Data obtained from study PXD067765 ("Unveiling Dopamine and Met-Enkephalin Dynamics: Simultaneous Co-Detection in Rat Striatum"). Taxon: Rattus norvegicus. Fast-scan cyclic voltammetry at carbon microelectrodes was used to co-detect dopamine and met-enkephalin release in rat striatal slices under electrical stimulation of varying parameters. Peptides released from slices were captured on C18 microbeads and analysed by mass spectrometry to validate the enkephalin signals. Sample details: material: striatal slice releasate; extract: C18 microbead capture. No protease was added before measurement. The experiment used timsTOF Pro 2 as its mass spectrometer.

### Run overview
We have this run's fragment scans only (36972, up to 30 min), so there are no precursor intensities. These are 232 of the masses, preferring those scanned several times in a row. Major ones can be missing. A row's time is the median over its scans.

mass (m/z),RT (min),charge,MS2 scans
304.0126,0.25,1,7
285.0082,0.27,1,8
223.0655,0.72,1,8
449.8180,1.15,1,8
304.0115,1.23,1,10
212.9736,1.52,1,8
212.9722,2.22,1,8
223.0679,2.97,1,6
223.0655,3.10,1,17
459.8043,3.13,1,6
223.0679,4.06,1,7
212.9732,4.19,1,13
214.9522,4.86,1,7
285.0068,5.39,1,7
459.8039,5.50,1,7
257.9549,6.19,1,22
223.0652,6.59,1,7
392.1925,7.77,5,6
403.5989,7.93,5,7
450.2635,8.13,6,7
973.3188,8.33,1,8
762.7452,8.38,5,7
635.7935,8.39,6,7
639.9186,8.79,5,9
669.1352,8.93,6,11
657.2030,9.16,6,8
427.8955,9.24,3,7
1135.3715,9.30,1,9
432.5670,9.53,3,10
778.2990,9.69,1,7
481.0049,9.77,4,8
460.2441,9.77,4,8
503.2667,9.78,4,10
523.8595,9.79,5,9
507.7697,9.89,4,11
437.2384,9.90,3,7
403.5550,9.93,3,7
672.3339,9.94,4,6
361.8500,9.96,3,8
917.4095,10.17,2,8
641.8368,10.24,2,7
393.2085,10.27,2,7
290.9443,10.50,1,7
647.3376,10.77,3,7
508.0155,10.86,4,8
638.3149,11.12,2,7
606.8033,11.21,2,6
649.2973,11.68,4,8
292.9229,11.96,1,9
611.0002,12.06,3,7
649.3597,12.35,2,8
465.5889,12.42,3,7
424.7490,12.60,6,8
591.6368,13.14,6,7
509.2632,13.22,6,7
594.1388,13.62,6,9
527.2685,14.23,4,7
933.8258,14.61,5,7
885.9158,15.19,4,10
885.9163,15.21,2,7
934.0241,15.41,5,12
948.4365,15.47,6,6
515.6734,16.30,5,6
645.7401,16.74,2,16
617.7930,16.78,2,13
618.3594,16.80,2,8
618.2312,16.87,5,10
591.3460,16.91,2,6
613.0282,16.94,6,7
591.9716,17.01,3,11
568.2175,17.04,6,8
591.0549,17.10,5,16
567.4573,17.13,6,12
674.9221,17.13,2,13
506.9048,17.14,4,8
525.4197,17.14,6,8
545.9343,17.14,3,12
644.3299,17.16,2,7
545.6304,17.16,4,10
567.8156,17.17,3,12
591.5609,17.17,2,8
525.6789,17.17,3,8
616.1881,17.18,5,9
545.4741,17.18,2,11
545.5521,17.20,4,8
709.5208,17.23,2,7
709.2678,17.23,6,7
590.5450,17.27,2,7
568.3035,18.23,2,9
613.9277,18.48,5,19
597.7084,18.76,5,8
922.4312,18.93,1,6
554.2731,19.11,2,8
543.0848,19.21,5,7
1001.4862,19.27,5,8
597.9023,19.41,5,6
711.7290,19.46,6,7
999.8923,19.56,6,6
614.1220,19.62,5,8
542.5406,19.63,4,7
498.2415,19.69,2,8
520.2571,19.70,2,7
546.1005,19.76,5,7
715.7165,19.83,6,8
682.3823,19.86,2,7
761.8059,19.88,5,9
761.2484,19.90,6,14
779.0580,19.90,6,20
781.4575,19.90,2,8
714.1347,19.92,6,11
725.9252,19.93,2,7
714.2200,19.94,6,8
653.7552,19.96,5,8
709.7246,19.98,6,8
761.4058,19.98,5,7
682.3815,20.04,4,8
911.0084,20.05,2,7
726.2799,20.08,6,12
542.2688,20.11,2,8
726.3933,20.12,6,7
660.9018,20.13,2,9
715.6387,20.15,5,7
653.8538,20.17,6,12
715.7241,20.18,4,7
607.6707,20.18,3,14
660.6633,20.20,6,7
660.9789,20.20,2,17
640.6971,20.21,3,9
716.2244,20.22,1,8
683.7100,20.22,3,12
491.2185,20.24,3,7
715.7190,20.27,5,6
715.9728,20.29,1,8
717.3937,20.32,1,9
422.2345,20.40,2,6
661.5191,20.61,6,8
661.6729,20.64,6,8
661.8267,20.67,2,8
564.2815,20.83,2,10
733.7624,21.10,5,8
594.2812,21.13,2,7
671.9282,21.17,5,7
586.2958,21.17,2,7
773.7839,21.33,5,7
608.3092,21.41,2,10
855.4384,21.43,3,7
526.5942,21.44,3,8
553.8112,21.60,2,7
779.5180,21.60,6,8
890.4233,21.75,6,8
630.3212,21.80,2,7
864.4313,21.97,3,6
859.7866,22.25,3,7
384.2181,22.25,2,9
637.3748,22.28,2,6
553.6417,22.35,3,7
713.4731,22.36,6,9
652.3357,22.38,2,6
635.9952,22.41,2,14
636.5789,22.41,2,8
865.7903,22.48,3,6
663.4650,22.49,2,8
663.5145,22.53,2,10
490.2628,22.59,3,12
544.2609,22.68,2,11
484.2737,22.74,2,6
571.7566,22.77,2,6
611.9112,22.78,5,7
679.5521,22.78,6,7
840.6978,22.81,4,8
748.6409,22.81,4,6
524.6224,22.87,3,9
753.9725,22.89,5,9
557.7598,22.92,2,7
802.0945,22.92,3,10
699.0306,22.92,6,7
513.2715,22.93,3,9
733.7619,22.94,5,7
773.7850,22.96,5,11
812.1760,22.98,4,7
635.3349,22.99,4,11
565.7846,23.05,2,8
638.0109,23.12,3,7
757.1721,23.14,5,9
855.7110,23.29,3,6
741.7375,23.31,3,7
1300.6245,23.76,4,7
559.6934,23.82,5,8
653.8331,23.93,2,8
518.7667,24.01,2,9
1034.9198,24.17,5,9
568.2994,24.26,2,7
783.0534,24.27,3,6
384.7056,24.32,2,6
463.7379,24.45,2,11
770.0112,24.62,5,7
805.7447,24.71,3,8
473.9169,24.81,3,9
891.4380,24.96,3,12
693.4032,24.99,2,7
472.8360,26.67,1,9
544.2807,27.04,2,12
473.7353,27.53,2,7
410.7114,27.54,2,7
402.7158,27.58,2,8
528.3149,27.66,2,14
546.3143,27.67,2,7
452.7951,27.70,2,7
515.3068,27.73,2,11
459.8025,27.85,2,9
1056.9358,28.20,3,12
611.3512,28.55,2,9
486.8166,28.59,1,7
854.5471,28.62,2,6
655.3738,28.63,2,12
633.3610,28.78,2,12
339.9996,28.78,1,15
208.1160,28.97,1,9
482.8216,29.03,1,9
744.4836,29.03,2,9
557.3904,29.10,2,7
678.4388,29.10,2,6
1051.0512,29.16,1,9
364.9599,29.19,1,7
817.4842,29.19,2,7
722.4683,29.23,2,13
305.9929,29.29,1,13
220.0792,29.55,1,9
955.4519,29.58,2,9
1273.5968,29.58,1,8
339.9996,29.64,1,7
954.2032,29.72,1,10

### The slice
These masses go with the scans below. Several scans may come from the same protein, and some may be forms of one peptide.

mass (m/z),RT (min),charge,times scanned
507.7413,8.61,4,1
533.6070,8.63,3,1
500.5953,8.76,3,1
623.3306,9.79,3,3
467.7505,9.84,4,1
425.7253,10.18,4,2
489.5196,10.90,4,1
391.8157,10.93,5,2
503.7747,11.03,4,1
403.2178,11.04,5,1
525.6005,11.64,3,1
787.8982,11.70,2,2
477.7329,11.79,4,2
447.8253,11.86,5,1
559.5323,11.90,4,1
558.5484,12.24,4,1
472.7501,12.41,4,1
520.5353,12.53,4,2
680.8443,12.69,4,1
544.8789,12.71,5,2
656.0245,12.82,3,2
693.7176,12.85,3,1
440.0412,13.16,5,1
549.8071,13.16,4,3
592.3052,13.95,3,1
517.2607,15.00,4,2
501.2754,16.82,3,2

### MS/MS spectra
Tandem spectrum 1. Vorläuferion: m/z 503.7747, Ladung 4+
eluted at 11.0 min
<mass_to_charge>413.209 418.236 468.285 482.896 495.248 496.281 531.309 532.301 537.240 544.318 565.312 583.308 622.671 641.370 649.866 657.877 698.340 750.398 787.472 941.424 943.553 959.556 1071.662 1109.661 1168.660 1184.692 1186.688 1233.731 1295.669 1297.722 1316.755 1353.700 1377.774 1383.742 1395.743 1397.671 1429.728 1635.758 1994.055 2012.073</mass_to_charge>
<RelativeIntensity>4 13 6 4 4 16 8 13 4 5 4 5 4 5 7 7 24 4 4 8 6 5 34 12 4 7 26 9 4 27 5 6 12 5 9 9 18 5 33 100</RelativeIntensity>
Peak labels:
2012.073 precursor
1071.662 y9
1297.722 y11-17
1186.688 y10
698.340 b6
496.281 b4
418.236 y4
531.309 y5
941.424 b8
657.877 y11^2
943.553 y8
468.285 a4
1353.700 b11
583.308 b5
641.370 y6-18
565.312 b5-18
750.398 y13-17^2
787.472 y7
1168.660 y10-18
Best candidate: (ac)-SRPLSDQDKRKQISVRG
Certainty: near certain, 99%
Other contenders: -

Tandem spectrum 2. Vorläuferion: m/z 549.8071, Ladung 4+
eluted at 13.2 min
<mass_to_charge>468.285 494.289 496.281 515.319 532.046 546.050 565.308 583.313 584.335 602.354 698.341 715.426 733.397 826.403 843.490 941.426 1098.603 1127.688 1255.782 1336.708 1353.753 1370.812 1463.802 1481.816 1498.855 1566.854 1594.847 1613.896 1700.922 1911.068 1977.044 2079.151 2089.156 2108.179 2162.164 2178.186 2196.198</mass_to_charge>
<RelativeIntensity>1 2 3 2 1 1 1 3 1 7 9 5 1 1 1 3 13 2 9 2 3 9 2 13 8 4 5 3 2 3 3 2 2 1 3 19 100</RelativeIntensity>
Against scan 1, the neutral mass is about 184.13 Da heavier. The peaks in common include scan 1's b4, b5, b6 and b8. Shifted by that mass: scan 1's y4 to 602.354 (y6 here), y5 to 715.426 (y7 here), y8 to 1127.688 (y10 here), y9 to 1255.782 (y11 here), y10 to 1370.812 (y12 here).
Peak labels:
2196.198 precursor
1098.603 precursor^2
1255.782 y11
1370.812 y12
698.341 b6
1498.855 y13
602.354 y6
1594.847 b13
715.426 y7
1566.854 a13
1613.896 y14
1977.044 b17-17
583.313 b5
496.281 b4
941.426 b8
1911.068 y17
1700.922 y15
515.319 y5
2089.156 b18-18
1127.688 y10
1336.708 b11-17
843.490 y8
826.403 b7
565.308 b5-18
468.285 a4
584.335 y6-18
Best candidate: (ac)-SRPLSDQDKRKQISVRGLA
Certainty: near certain, 99%
Other contenders: -

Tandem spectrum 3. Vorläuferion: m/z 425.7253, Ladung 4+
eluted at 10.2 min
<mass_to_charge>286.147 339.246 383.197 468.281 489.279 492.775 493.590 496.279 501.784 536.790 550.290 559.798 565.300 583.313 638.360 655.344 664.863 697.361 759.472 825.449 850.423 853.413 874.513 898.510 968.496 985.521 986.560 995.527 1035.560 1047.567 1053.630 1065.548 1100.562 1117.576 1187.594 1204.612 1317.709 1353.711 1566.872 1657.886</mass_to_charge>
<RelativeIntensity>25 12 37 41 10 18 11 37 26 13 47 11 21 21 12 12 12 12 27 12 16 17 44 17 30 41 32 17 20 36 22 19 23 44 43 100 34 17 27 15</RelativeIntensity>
Relative to scan 1, this peptide measures about 312.20 Da lighter. The peaks in common include that scan's b4, b5 and b11. Shifted by that mass, divided by the ion's charge: that scan's y9 to 759.472 (y6 here), y11^2 to 501.784 (y8^2 here).
Peak labels:
1204.612 y10
550.290 y9-18^2
1117.576 y9
874.513 y7
1187.594 y10-17
985.521 y8-17
468.281 a4
383.197 b3
496.279 b4
1317.709 y11
759.472 y6
501.784 y8^2
286.147 b2
1100.562 y9-17
583.313 b5
565.300 b5-18
492.775 y8-18^2
1353.711 b11
Best candidate: (ac)-SRPLSDQDKRKQIS
Certainty: near certain, 99%
Other contenders: -

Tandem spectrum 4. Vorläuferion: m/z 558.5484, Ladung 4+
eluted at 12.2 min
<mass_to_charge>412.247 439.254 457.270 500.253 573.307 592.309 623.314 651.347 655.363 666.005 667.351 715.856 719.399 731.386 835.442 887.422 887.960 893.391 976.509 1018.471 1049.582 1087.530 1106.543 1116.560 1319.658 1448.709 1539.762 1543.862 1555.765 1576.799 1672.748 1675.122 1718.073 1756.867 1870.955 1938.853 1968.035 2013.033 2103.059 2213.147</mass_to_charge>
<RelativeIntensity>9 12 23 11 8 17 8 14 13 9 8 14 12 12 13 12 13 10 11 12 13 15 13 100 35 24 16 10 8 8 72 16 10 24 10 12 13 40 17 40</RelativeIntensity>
Peak labels:
2013.033 b17
1319.658 y11
1448.709 y12
1756.867 y15-18
457.270 b4
2103.059 y18
592.309 y15^3
1087.530 y9-18
651.347 y11-18^2
715.856 y12-18^2
887.960 y15^2
655.363 b6
439.254 b4-18
719.399 y6
976.509 y8
1870.955 y16-17
1576.799 y13
573.307 y5-18
Best candidate: KNTLPTKETIEQEKRSEIS
Certainty: very likely, 90%
Other contenders: -

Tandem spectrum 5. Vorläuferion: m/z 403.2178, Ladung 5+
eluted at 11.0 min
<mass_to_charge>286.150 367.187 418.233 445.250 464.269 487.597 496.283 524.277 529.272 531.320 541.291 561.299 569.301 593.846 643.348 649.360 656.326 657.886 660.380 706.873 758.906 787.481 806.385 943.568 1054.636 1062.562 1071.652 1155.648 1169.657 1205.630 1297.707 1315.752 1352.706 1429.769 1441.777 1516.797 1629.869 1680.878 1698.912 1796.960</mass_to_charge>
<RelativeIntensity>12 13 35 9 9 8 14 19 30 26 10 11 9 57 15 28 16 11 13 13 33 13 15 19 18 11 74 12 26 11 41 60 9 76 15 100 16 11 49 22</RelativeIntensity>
Same neutral mass as scan 1, at another charge and at about the same time. The peaks in common include that scan's b4, y4, y5, y7, y8, y9 and y11^2.
Peak labels:
1516.797 y13
1429.769 y12
1071.652 y9
593.846 y10^2
1297.707 y11-17
418.233 y4
758.906 y13^2
649.360 y11-17^2
531.320 y5
1169.657 y10-17
943.568 y8
1054.636 y9-17
1629.869 y14
496.283 b4
706.873 y12-17^2
787.481 y7
286.150 b2
657.886 y11^2
561.299 b14^3
Best candidate: (ac)-SRPLSDQDKRKQISVRG
Certainty: near certain, 99%
Other contenders: -

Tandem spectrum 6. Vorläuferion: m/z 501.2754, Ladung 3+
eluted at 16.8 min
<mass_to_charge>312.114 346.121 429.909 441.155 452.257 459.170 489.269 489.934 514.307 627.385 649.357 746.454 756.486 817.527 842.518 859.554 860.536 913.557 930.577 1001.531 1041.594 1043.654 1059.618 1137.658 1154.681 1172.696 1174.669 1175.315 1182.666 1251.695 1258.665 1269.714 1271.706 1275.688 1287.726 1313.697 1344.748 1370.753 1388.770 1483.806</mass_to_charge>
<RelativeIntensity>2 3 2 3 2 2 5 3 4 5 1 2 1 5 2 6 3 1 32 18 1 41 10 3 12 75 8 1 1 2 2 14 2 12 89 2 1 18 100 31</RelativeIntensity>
Peak labels:
1388.770 y12
1287.726 y11
1172.696 y10
1043.654 y9
930.577 y8
1370.753 b12
1269.714 y11-18
1154.681 y10-18
859.554 y7
627.385 y5-17
514.307 y4-17
441.155 b4-18
346.121 TDE internal
842.518 y7-17
459.170 b4
312.114 b3-18
429.909 y11^3
913.557 y8-17
Best candidate: (ac)-ATDELASKLSRRL
Certainty: near certain, 99%
Other contenders: -

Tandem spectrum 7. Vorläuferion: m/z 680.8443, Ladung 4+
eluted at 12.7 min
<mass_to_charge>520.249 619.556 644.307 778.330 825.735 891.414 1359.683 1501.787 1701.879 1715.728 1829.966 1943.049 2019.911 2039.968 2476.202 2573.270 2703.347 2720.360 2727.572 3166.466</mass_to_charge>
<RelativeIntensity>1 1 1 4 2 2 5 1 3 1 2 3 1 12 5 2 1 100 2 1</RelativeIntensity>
Peak labels:
2720.360 precursor
778.330 b6
1701.879 y14
1943.049 y16
891.414 b7
1829.966 y15
825.735 b20^3
520.249 b4
1501.787 y12
Best candidate: SRFEEEIKAEQEERKKQAEEVK
Certainty: very likely, 90%
Other contenders: -

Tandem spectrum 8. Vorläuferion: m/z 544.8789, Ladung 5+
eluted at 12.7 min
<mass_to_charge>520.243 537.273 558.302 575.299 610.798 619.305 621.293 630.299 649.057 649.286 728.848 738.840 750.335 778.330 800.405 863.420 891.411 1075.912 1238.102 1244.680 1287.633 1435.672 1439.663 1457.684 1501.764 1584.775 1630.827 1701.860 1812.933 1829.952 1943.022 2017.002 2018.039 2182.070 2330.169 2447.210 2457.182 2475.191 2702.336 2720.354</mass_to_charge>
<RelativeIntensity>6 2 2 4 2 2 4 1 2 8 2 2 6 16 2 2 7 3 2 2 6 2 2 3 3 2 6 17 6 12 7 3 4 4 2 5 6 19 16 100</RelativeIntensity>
Same neutral mass as scan 7, in a different charge state and at about the same time. Recurring here: scan 7's b4, b6, b7, y12, y14, y15 and y16.
Peak labels:
2720.354 precursor
2475.191 b20
1701.860 y14
778.330 b6
1829.952 y15
649.286 b5
1943.022 y16
891.411 b7
750.335 a6
1287.633 b21^2
2457.182 b20-18
1630.827 y13
520.243 b4
1812.933 y15-17
2447.210 a20
575.299 y5
2018.039 b16
621.293 a5
1501.764 y12
863.420 a7
1244.680 y10
1238.102 b20^2
2330.169 y19
738.840 b12^2
Best candidate: SRFEEEIKAEQEERKKQAEEVK
Certainty: near certain, 99%
Other contenders: -

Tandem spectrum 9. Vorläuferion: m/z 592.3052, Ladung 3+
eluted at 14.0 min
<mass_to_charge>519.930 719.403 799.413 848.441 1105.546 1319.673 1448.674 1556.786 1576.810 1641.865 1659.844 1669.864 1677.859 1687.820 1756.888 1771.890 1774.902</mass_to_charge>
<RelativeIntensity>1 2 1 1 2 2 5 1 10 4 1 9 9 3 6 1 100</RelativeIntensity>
Relative to scan 4, the neutral mass is about 456.27 Da lighter. The peaks in common include that scan's y6, y11 and y13. Shifted by that mass: scan 4's b17 to 1556.786 (b13 here).
Peak labels:
1774.902 precursor
1576.810 y13
1669.864 b14
1677.859 y14
1641.865 a14
1105.546 y9
719.403 y6
1319.673 y11
1556.786 b13
1659.844 y14-18
848.441 y7
799.413 b7
Best candidate: PTKETIEQEKRSEIS
Certainty: near certain, 99%
Other contenders: -

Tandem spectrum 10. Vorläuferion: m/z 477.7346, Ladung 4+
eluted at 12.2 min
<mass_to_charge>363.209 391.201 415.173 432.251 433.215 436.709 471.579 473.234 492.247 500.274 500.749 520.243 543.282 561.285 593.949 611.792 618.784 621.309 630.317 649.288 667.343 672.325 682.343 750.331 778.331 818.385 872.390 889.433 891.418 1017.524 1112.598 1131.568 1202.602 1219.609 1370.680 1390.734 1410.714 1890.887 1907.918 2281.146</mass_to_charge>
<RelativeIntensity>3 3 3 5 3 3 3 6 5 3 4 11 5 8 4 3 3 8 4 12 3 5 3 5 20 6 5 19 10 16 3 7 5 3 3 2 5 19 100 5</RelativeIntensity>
Compared with scan 7, this peptide measures about 812.44 Da lighter. Shared peaks include scan 7's b4, b6 and b7. Shifted by that mass: that scan's y14 to 889.433 (y7 here), y15 to 1017.524 (y8 here).
Peak labels:
1907.918 precursor
778.331 b6
889.433 y7
1017.524 y8
649.288 b5
520.243 b4
891.418 b7
621.309 y10-18^2
561.285 y4
473.234 precursor-18^4
818.385 y6
543.282 y4-18
432.251 y3
872.390 y7-17
672.325 y5-17
492.247 a4
750.331 a6
1202.602 b10-17
500.749 y8-17^2
630.317 y10^2
436.709 y7-17^2
363.209 a3
1370.680 y11-18
391.201 b3
1112.598 y9-18
1219.609 b10
500.274 y8-18^2
433.215 RFE internal
Best candidate: SRFEEEIKAEQEERK
Certainty: near certain, 99%
Other contenders: -

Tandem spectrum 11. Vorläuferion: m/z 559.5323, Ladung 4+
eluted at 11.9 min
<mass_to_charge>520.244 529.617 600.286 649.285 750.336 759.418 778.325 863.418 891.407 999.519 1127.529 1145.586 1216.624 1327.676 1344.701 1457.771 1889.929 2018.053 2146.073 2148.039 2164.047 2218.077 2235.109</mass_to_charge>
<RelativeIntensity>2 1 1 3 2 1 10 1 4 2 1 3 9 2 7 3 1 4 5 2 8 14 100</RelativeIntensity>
Against scan 10, this peptide measures about 327.19 Da heavier. Recurring here: scan 10's b4, b5, b6 and b7. Shifted by that mass: that scan's y6 to 1145.586 (y9 here), y7 to 1216.624 (y10 here), y8 to 1344.701 (y11 here).
Peak labels:
2235.109 precursor
778.325 b6
1216.624 y10
1344.701 y11
2146.073 b17
2018.053 b16
891.407 b7
1457.771 y12
649.285 b5
1145.586 y9
750.336 a6
2148.039 y17
999.519 y8-17
1327.676 y11-17
520.244 b4
759.418 y6
1127.529 y9-18
863.418 a7
600.286 y10-17^2
1889.929 b15
529.617 y13^3
Best candidate: SRFEEEIKAEQEERKKQA
Certainty: near certain, 99%
Other contenders: -

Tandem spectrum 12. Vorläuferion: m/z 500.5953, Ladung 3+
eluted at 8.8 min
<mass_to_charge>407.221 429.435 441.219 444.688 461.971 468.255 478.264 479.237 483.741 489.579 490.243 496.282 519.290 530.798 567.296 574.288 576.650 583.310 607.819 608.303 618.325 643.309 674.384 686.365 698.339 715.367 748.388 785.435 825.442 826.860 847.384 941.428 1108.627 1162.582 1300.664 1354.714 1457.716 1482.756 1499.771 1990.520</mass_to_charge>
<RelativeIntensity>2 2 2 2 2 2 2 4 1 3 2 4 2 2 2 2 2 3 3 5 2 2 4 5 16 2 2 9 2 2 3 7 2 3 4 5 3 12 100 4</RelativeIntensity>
Compared with scan 1, the neutral mass is about 512.31 Da lighter. Recurring here: that scan's b4, b5, b6 and b8. Shifted by that mass: that scan's y10 to 674.384 (y5 here).
Peak labels:
1499.771 precursor
698.339 b6
941.428 b8
496.282 b4
674.384 y5
583.310 b5
607.819 y10^2
478.264 b4-18
Best candidate: (ac)-SRPLSDQDKRKQ
Certainty: very likely, 95%
Other contenders: -

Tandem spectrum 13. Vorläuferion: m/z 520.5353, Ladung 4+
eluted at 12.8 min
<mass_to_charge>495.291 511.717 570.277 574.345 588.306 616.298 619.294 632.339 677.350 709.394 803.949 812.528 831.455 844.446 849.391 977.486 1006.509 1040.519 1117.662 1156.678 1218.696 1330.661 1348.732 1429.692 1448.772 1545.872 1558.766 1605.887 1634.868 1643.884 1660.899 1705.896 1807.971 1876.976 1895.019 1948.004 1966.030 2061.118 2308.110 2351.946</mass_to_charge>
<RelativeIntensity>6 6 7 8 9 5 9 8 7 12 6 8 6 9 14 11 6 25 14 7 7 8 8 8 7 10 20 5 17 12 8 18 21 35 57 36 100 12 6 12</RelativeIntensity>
Peak labels:
1966.030 y17
1895.019 y16
1948.004 y17-18
1876.976 y16-18
1807.971 y15
849.391 y7
709.394 y12^2
1643.884 y14-17
977.486 y8
1545.872 y13
844.446 b8-17
619.294 y5
1660.899 y14
632.339 y16^3
Best candidate: IASFDKAKLKKTETQEKN
Certainty: near certain, 99%
Other contenders: -

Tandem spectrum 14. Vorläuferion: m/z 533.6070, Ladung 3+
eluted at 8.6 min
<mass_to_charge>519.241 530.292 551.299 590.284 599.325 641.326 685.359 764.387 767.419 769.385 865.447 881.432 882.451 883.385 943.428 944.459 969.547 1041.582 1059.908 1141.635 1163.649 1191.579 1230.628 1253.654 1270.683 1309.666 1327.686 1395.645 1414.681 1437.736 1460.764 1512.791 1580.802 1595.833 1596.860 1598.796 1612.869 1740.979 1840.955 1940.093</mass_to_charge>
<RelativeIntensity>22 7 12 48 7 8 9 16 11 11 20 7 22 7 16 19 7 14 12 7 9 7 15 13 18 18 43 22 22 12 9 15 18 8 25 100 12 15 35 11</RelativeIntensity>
Peak labels:
1598.796 precursor
590.284 y6
1327.686 y13
1414.681 y14
519.241 y5
944.459 y9
1309.666 y13-18
1230.628 y12
881.432 b9
Best candidate: SPSPKGTPEKASERAG
Certainty: very likely, 90%
Other contenders: -

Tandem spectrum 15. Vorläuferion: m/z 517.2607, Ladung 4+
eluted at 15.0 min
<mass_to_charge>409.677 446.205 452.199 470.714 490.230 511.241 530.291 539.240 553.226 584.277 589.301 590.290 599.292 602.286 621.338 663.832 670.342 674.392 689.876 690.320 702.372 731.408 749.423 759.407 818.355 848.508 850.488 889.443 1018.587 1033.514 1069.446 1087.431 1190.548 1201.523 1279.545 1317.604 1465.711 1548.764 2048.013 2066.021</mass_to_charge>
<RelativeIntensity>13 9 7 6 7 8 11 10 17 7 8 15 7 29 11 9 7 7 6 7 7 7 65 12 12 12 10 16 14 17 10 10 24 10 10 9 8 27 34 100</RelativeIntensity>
Peak labels:
2066.021 precursor
749.423 y6
602.286 b5
553.226 b10^2
1033.514 precursor^2
889.443 y16-17^2
1018.587 y9
409.677 b7^2
848.508 y7
818.355 b7
1087.431 b10-18
1201.523 b11-17
1317.604 b12
584.277 b5-18
731.408 y6-18
490.230 FARD internal
Best candidate: RDKSDSETEGLVFARDLK
Certainty: very likely, 90%
Other contenders: -

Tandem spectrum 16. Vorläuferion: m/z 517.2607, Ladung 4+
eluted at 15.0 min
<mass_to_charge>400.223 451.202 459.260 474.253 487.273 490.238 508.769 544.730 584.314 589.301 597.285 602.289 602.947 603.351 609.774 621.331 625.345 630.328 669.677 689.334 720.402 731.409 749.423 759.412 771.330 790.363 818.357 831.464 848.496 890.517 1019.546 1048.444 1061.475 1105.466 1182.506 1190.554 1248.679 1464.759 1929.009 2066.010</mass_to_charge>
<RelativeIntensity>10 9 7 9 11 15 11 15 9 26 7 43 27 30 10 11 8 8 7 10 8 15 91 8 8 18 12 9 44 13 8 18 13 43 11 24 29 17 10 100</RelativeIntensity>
Same precursor as scan 15 and at about the same time. The peaks in common include that scan's b5, b7, y6 and y7.
Peak labels:
2066.010 precursor
749.423 y6
848.496 y7
602.289 b5
1105.466 b10
1248.679 y11
602.947 b16^3
1048.444 b9
790.363 a7
1464.759 y13
731.409 y6-18
490.238 FARD internal
544.730 b10-17^2
818.357 b7
487.273 b4
609.774 b11^2
400.223 b3
689.334 b6
831.464 y7-17
451.202 b8-18^2
459.260 a4
Best candidate: RDKSDSETEGLVFARDLK
Certainty: near certain, 99%
Other contenders: -

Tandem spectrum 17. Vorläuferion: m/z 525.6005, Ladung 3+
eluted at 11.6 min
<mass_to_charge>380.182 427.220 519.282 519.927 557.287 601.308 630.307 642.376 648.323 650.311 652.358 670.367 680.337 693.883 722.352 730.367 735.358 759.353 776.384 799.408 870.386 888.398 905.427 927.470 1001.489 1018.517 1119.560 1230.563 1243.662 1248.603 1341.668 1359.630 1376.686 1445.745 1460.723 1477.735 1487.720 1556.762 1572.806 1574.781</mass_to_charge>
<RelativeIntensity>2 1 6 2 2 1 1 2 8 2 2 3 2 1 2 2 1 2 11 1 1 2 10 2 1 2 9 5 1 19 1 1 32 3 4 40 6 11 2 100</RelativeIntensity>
Against scan 9, this peptide measures about 200.11 Da lighter. Recurring here: that scan's b7. Shifted by that mass: scan 9's y6 to 519.282 (y4 here), y7 to 648.323 (y5 here), y9 to 905.427 (y7 here), y11 to 1119.560 (y9 here), y13 to 1376.686 (y11 here).
Peak labels:
1574.781 precursor
1477.735 y12
1376.686 y11
1248.603 y10
776.384 y6
905.427 y7
1119.560 y9
648.323 y5
519.282 y4
1230.563 y10-18
1460.723 y12-17
670.367 b6
927.470 b8
680.337 y11-17^2
1018.517 y8
519.927 precursor-17^3
380.182 y6-17^2
730.367 y12-18^2
642.376 a6
652.358 b6-18
557.287 b5
759.353 y6-17
888.398 y7-17
799.408 b7
1001.489 y8-17
630.307 y5-18
Best candidate: PTKETIEQEKRSE
Certainty: near certain, 99%
Other contenders: -

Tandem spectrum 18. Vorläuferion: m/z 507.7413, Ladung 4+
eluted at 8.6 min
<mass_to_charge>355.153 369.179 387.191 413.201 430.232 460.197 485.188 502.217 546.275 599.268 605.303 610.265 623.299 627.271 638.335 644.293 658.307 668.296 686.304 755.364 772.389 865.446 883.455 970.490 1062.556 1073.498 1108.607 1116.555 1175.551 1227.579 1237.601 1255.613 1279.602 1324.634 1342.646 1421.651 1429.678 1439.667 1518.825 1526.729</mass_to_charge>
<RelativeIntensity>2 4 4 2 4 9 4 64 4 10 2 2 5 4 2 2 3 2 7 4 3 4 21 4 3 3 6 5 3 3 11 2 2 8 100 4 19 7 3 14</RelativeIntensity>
Peak labels:
1342.646 y11
502.217 b4
1429.678 y12
1526.729 y13
599.268 b5
460.197 y4
1324.634 y11-18
686.304 b6
1116.555 y9
623.299 y10^2
627.271 PEERD internal
755.364 y13-17^2
387.191 b3
970.490 y8-17
369.179 b3-18
485.188 b4-17
1227.579 y10-18
658.307 a6
355.153 PQE internal
668.296 b6-18
Best candidate: RETDPSPEERDKKPQES
Certainty: very likely, 90%
Other contenders: -

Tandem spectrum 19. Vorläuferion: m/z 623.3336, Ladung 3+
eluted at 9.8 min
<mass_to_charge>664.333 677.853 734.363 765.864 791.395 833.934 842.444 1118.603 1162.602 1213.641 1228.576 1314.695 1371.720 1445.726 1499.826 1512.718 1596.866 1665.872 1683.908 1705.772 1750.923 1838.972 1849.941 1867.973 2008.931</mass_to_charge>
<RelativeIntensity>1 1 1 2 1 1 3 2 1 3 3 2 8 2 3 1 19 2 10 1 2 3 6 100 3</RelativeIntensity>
Compared with scan 14, the neutral mass is about 269.18 Da heavier. Shifted by that mass: that scan's y9 to 1213.641 (y11 here), y12 to 1499.826 (y14 here), y13 to 1596.866 (y15 here).
Peak labels:
1867.973 precursor
1596.866 y15
1683.908 y16
1371.720 y13
1499.826 y14
1213.641 y11
842.444 y16^2
1665.872 y16-18
1314.695 y12
677.853 y13-17^2
734.363 b8-18
833.934 y16-17^2
Best candidate: SPSPKGTPEKASERAGLR
Certainty: very likely, 90%
Other contenders: -

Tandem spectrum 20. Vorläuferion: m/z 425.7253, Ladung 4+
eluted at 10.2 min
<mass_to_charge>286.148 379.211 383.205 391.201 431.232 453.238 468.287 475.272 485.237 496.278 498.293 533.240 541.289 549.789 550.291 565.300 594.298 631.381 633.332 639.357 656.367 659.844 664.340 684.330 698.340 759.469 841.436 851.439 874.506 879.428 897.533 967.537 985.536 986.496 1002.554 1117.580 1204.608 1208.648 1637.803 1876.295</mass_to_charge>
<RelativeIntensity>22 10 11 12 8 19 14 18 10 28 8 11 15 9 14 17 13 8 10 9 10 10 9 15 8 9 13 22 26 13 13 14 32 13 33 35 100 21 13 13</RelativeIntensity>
Same precursor as scan 3 and at about the same time. Shared peaks include that scan's b2, b3, b4, y6, y7, y9 and y10.
Peak labels:
1204.608 y10
1117.580 y9
1002.554 y8
985.536 y8-17
496.278 b4
874.506 y7
286.148 b2
475.272 y4
565.300 b5-18
468.287 a4
550.291 y9-18^2
594.298 y10-17^2
383.205 b3
759.469 y6
698.340 b6
631.381 y5
Best candidate: (ac)-SRPLSDQDKRKQIS
Certainty: near certain, 99%
Other contenders: -

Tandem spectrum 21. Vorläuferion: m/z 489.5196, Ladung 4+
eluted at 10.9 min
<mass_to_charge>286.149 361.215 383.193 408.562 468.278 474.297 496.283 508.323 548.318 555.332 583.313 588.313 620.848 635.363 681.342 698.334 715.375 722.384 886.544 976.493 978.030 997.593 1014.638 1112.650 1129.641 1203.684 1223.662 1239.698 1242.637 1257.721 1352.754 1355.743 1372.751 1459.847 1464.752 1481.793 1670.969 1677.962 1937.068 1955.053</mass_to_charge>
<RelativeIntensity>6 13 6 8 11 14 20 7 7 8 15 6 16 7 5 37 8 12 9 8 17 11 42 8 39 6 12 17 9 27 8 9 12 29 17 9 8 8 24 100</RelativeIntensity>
Compared with scan 5, this peptide measures about 57.00 Da lighter. Recurring here: scan 5's b2 and b4. Shifted by that mass: scan 5's y8 to 886.544 (y7 here), y9 to 1014.638 (y8 here), y12 to 1372.751 (y11 here).
Peak labels:
1955.053 precursor
1014.638 y8
698.334 b6
1257.721 y10
496.283 b4
1239.698 y10-18
1464.752 b12-17
978.030 precursor^2
620.848 y10-17^2
583.313 b5
474.297 y4
361.215 y3
1372.751 y11
1355.743 y11-17
886.544 y7
1112.650 y9-17
286.149 b2
383.193 b3
Best candidate: (ac)-SRPLSDQDKRKQISVR
Certainty: near certain, 99%
Other contenders: -

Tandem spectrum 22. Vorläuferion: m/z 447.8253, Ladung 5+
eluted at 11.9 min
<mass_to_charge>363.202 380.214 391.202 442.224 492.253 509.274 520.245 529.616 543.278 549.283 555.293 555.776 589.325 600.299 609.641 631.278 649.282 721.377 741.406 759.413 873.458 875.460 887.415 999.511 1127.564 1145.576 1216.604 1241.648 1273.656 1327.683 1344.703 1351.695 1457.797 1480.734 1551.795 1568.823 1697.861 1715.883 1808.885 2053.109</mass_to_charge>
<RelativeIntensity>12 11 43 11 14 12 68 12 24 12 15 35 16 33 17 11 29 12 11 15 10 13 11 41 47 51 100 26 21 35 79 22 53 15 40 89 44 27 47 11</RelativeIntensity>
Same neutral mass as scan 11, in a different charge state and at about the same time. The peaks in common include scan 11's b4, b5, y9, y10, y11, y12 and y13^3.
Peak labels:
1216.604 y10
1568.823 y13-18
1344.703 y11
520.245 b4
1457.797 y12
1145.576 y9
1127.564 y9-18
1697.861 y14-18
391.202 b3
999.511 y8-17
1327.683 y11-17
600.299 y10-17^2
649.282 b5
1715.883 y14
543.278 EERK internal
492.253 a4
363.202 a3
529.616 y13^3
380.214 y6^2
631.278 b5-18
Best candidate: SRFEEEIKAEQEERKKQA
Certainty: very likely, 90%
Other contenders: -

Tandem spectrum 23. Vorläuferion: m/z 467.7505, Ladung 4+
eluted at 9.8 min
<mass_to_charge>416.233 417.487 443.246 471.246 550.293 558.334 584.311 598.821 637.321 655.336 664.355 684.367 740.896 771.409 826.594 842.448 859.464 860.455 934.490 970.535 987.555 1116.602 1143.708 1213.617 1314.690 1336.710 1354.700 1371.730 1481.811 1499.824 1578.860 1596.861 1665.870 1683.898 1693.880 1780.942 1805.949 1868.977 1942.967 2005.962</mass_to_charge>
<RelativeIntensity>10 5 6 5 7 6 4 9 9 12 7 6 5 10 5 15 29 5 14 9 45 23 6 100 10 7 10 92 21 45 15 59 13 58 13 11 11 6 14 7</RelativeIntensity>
The same neutral mass as scan 19, at another charge and at about the same time. Recurring here: scan 19's y12, y13, y14, y15, y16 and y16^2.
Peak labels:
1371.730 y13
1596.861 y15
1683.898 y16
1499.824 y14
987.555 y9
859.464 y8
1116.602 y10
1481.811 y14-18
842.448 y16^2
1578.860 y15-18
934.490 precursor^2
1693.880 b17
1665.870 y16-18
655.336 b7
1780.942 y17
771.409 y7-17
1314.690 y12
1354.700 y13-17
637.321 b7-18
970.535 y9-17
598.821 y11-17^2
550.293 y10-17^2
684.367 y6-17
860.455 y8 M+1
584.311 b12^2
Best candidate: SPSPKGTPEKASERAGLR
Certainty: near certain, 99%
Other contenders: -

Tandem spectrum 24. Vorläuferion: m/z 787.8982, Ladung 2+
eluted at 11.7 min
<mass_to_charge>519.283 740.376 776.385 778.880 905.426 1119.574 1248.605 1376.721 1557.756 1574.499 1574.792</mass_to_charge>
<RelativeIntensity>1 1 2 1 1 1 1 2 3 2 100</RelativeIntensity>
Same neutral mass as scan 17, in a different charge state and at about the same time. Shared peaks include that scan's y4, y6, y7, y9 and y10.
Peak labels:
1574.792 precursor
1376.721 y11
776.385 y6
1248.605 y10
519.283 y4
905.426 y7
1119.574 y9
778.880 precursor-18^2
Best candidate: PTKETIEQEKRSE
Certainty: very likely, 90%
Other contenders: -

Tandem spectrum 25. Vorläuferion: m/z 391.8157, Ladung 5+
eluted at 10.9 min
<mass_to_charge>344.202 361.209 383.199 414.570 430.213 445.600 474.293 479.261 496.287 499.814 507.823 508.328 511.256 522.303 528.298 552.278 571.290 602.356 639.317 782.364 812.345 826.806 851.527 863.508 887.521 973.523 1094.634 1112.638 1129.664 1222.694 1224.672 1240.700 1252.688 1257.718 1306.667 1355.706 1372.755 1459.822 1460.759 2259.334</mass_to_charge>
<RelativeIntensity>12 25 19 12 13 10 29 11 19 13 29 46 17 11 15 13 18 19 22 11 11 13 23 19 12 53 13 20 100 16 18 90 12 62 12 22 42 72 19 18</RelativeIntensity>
The same neutral mass as scan 21, in a different charge state and at about the same time. Recurring here: that scan's b3, b4, y3, y4, y10 and y11.
Peak labels:
1129.664 y9
1240.700 y10-17
1257.718 y10
1372.755 y11
474.293 y4
507.823 y8^2
361.209 y3
1355.706 y11-17
1112.638 y9-17
383.199 b3
496.287 b4
602.356 y5
479.261 b4-17
Best candidate: (ac)-SRPLSDQDKRKQISVR
Certainty: near certain, 99%
Other contenders: -

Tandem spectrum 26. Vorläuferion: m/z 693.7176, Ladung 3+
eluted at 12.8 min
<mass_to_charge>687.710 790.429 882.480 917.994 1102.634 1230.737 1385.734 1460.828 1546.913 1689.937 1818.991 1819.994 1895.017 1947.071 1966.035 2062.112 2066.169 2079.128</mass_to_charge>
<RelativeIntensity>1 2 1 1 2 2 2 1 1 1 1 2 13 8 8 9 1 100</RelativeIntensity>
Peak labels:
2079.128 precursor
1895.017 y16
1966.035 y17
1947.071 b17
1230.737 b11
1102.634 b10
1819.994 b16 M+1
1460.828 b13
1689.937 b15
687.710 precursor-18^3
1818.991 b16
Best candidate: IASFDKAKLKKTETQEKN
Certainty: very likely, 90%
Other contenders: -

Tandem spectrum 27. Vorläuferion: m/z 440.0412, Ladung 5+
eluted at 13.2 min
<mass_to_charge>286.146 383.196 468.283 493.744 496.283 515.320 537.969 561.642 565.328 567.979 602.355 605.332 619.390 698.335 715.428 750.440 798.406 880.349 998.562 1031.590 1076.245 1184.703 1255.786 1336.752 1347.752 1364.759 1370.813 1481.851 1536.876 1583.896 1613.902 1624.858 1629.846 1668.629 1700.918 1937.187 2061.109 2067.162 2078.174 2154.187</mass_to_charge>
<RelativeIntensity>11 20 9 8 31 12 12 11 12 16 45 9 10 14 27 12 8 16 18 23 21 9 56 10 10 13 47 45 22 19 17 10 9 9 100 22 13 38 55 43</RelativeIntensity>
The same neutral mass as scan 2, at another charge and at about the same time. Shared peaks include that scan's b6, y5, y6, y7, y11, y12, y14 and y15.
Peak labels:
1700.918 y15
1255.786 y11
1370.813 y12
602.355 y6
1481.851 y13-17
2067.162 y18
496.283 b4
715.428 y7
383.196 b3
1613.902 y14
698.335 b6
515.320 y5
286.146 b2
619.390 y11-18^2
468.283 a4
605.332 y16^3
Best candidate: (ac)-SRPLSDQDKRKQISVRGLA
Certainty: near certain, 99%
Other contenders: -

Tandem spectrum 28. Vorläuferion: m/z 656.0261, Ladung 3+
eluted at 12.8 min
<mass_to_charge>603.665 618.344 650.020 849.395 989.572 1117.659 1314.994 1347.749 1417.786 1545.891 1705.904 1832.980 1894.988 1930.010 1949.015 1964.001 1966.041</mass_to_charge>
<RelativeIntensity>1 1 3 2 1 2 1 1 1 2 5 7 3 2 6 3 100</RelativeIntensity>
Relative to scan 13, this peptide measures about 113.06 Da lighter. Recurring here: scan 13's y7, y13 and y16.
Peak labels:
1966.041 precursor
1705.904 b15
650.020 precursor-18^3
1894.988 y16
849.395 y7
1117.659 b10
1545.891 y13
1417.786 y12
1347.749 b12
989.572 b9
Best candidate: ASFDKAKLKKTETQEKN
Certainty: very likely, 90%
Other contenders: -

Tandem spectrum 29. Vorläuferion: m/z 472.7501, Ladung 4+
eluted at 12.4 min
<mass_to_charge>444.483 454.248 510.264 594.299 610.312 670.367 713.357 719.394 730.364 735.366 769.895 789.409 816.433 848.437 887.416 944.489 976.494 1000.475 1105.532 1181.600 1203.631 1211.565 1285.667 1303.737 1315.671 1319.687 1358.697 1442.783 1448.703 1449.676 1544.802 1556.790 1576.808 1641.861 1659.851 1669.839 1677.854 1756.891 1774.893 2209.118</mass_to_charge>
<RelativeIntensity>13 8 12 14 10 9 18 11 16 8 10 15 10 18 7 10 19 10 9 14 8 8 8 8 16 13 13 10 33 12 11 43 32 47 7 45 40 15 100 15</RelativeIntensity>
Compared with scan 9, the neutral mass is about 113.08 Da heavier. Shared peaks include that scan's y6, y7, y9, y13 and y14. Moved by the same mass: scan 9's b13 to 1669.839 (b14 here).
Peak labels:
1774.893 y15
1641.861 a14
1669.839 b14
1677.854 y14
1448.703 y12
1576.808 y13
976.494 y8
848.437 y7
1756.891 y15-18
444.483 y15^4
719.394 y6
944.489 precursor^2
670.367 b6
1105.532 y9
Best candidate: LPTKETIEQEKRSEIS
Certainty: near certain, 99%
Other contenders: -

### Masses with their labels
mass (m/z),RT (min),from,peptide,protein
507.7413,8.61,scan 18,RETDPSPEERDKKPQES,Epb41l1
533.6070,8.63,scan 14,SPSPKGTPEKASERAG,Epb41l1
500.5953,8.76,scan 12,(ac)-SRPLSDQDKRKQ,Pygm
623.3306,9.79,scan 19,SPSPKGTPEKASERAGLR,Epb41l1
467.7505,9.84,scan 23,SPSPKGTPEKASERAGLR,Epb41l1
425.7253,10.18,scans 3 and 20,(ac)-SRPLSDQDKRKQIS,Pygm
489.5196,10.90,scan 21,(ac)-SRPLSDQDKRKQISVR,Pygm
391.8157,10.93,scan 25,(ac)-SRPLSDQDKRKQISVR,Pygm
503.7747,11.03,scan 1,(ac)-SRPLSDQDKRKQISVRG,Pygm
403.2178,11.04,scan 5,(ac)-SRPLSDQDKRKQISVRG,Pygm
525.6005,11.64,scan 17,PTKETIEQEKRSE,Tmsb10
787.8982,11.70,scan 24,PTKETIEQEKRSE,Tmsb10
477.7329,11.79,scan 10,SRFEEEIKAEQEERK,Efhd2
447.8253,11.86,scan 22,SRFEEEIKAEQEERKKQA,Efhd2
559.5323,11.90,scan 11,SRFEEEIKAEQEERKKQA,Efhd2
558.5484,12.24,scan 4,KNTLPTKETIEQEKRSEIS,Tmsb10
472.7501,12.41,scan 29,LPTKETIEQEKRSEIS,Tmsb10
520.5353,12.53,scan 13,IASFDKAKLKKTETQEKN,Tmsb10
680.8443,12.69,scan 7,SRFEEEIKAEQEERKKQAEEVK,Efhd2
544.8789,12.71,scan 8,SRFEEEIKAEQEERKKQAEEVK,Efhd2
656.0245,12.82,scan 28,ASFDKAKLKKTETQEKN,Tmsb10
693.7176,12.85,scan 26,IASFDKAKLKKTETQEKN,Tmsb10
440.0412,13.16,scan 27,(ac)-SRPLSDQDKRKQISVRGLA,Pygm
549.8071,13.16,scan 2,(ac)-SRPLSDQDKRKQISVRGLA,Pygm
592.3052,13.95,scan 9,PTKETIEQEKRSEIS,Tmsb10
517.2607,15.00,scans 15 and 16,RDKSDSETEGLVFARDLK,Epb41l1
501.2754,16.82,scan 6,(ac)-ATDELASKLSRRL,Efhd2

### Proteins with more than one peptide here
- Scans 1, 2, 3, 5, 12, 20, 21, 25 and 27: 5 peptides of Glycogen phosphorylase, muscle form (Pygm, P09812). These scans cover residues 2-20 of its 842 residues.
- Scans 4, 9, 13, 17, 24, 26, 28 and 29: 6 peptides of Thymosin beta-10 (Tmsb10, P63312). These scans cover residues 10-44 of its 44 residues.
- Scans 6, 7, 8, 10, 11 and 22: 4 peptides of EF-hand domain-containing protein D2 (Efhd2, Q4FZY0). These scans cover residues 2-14 and 204-225 of its 239 residues.
- Scans 14, 15, 16, 18, 19 and 23: 4 peptides of Band 4.1-like protein 1 (Epb41l1, Q9WTP0). These scans cover residues 544-561, 645-662 and 863-879 of its 879 residues.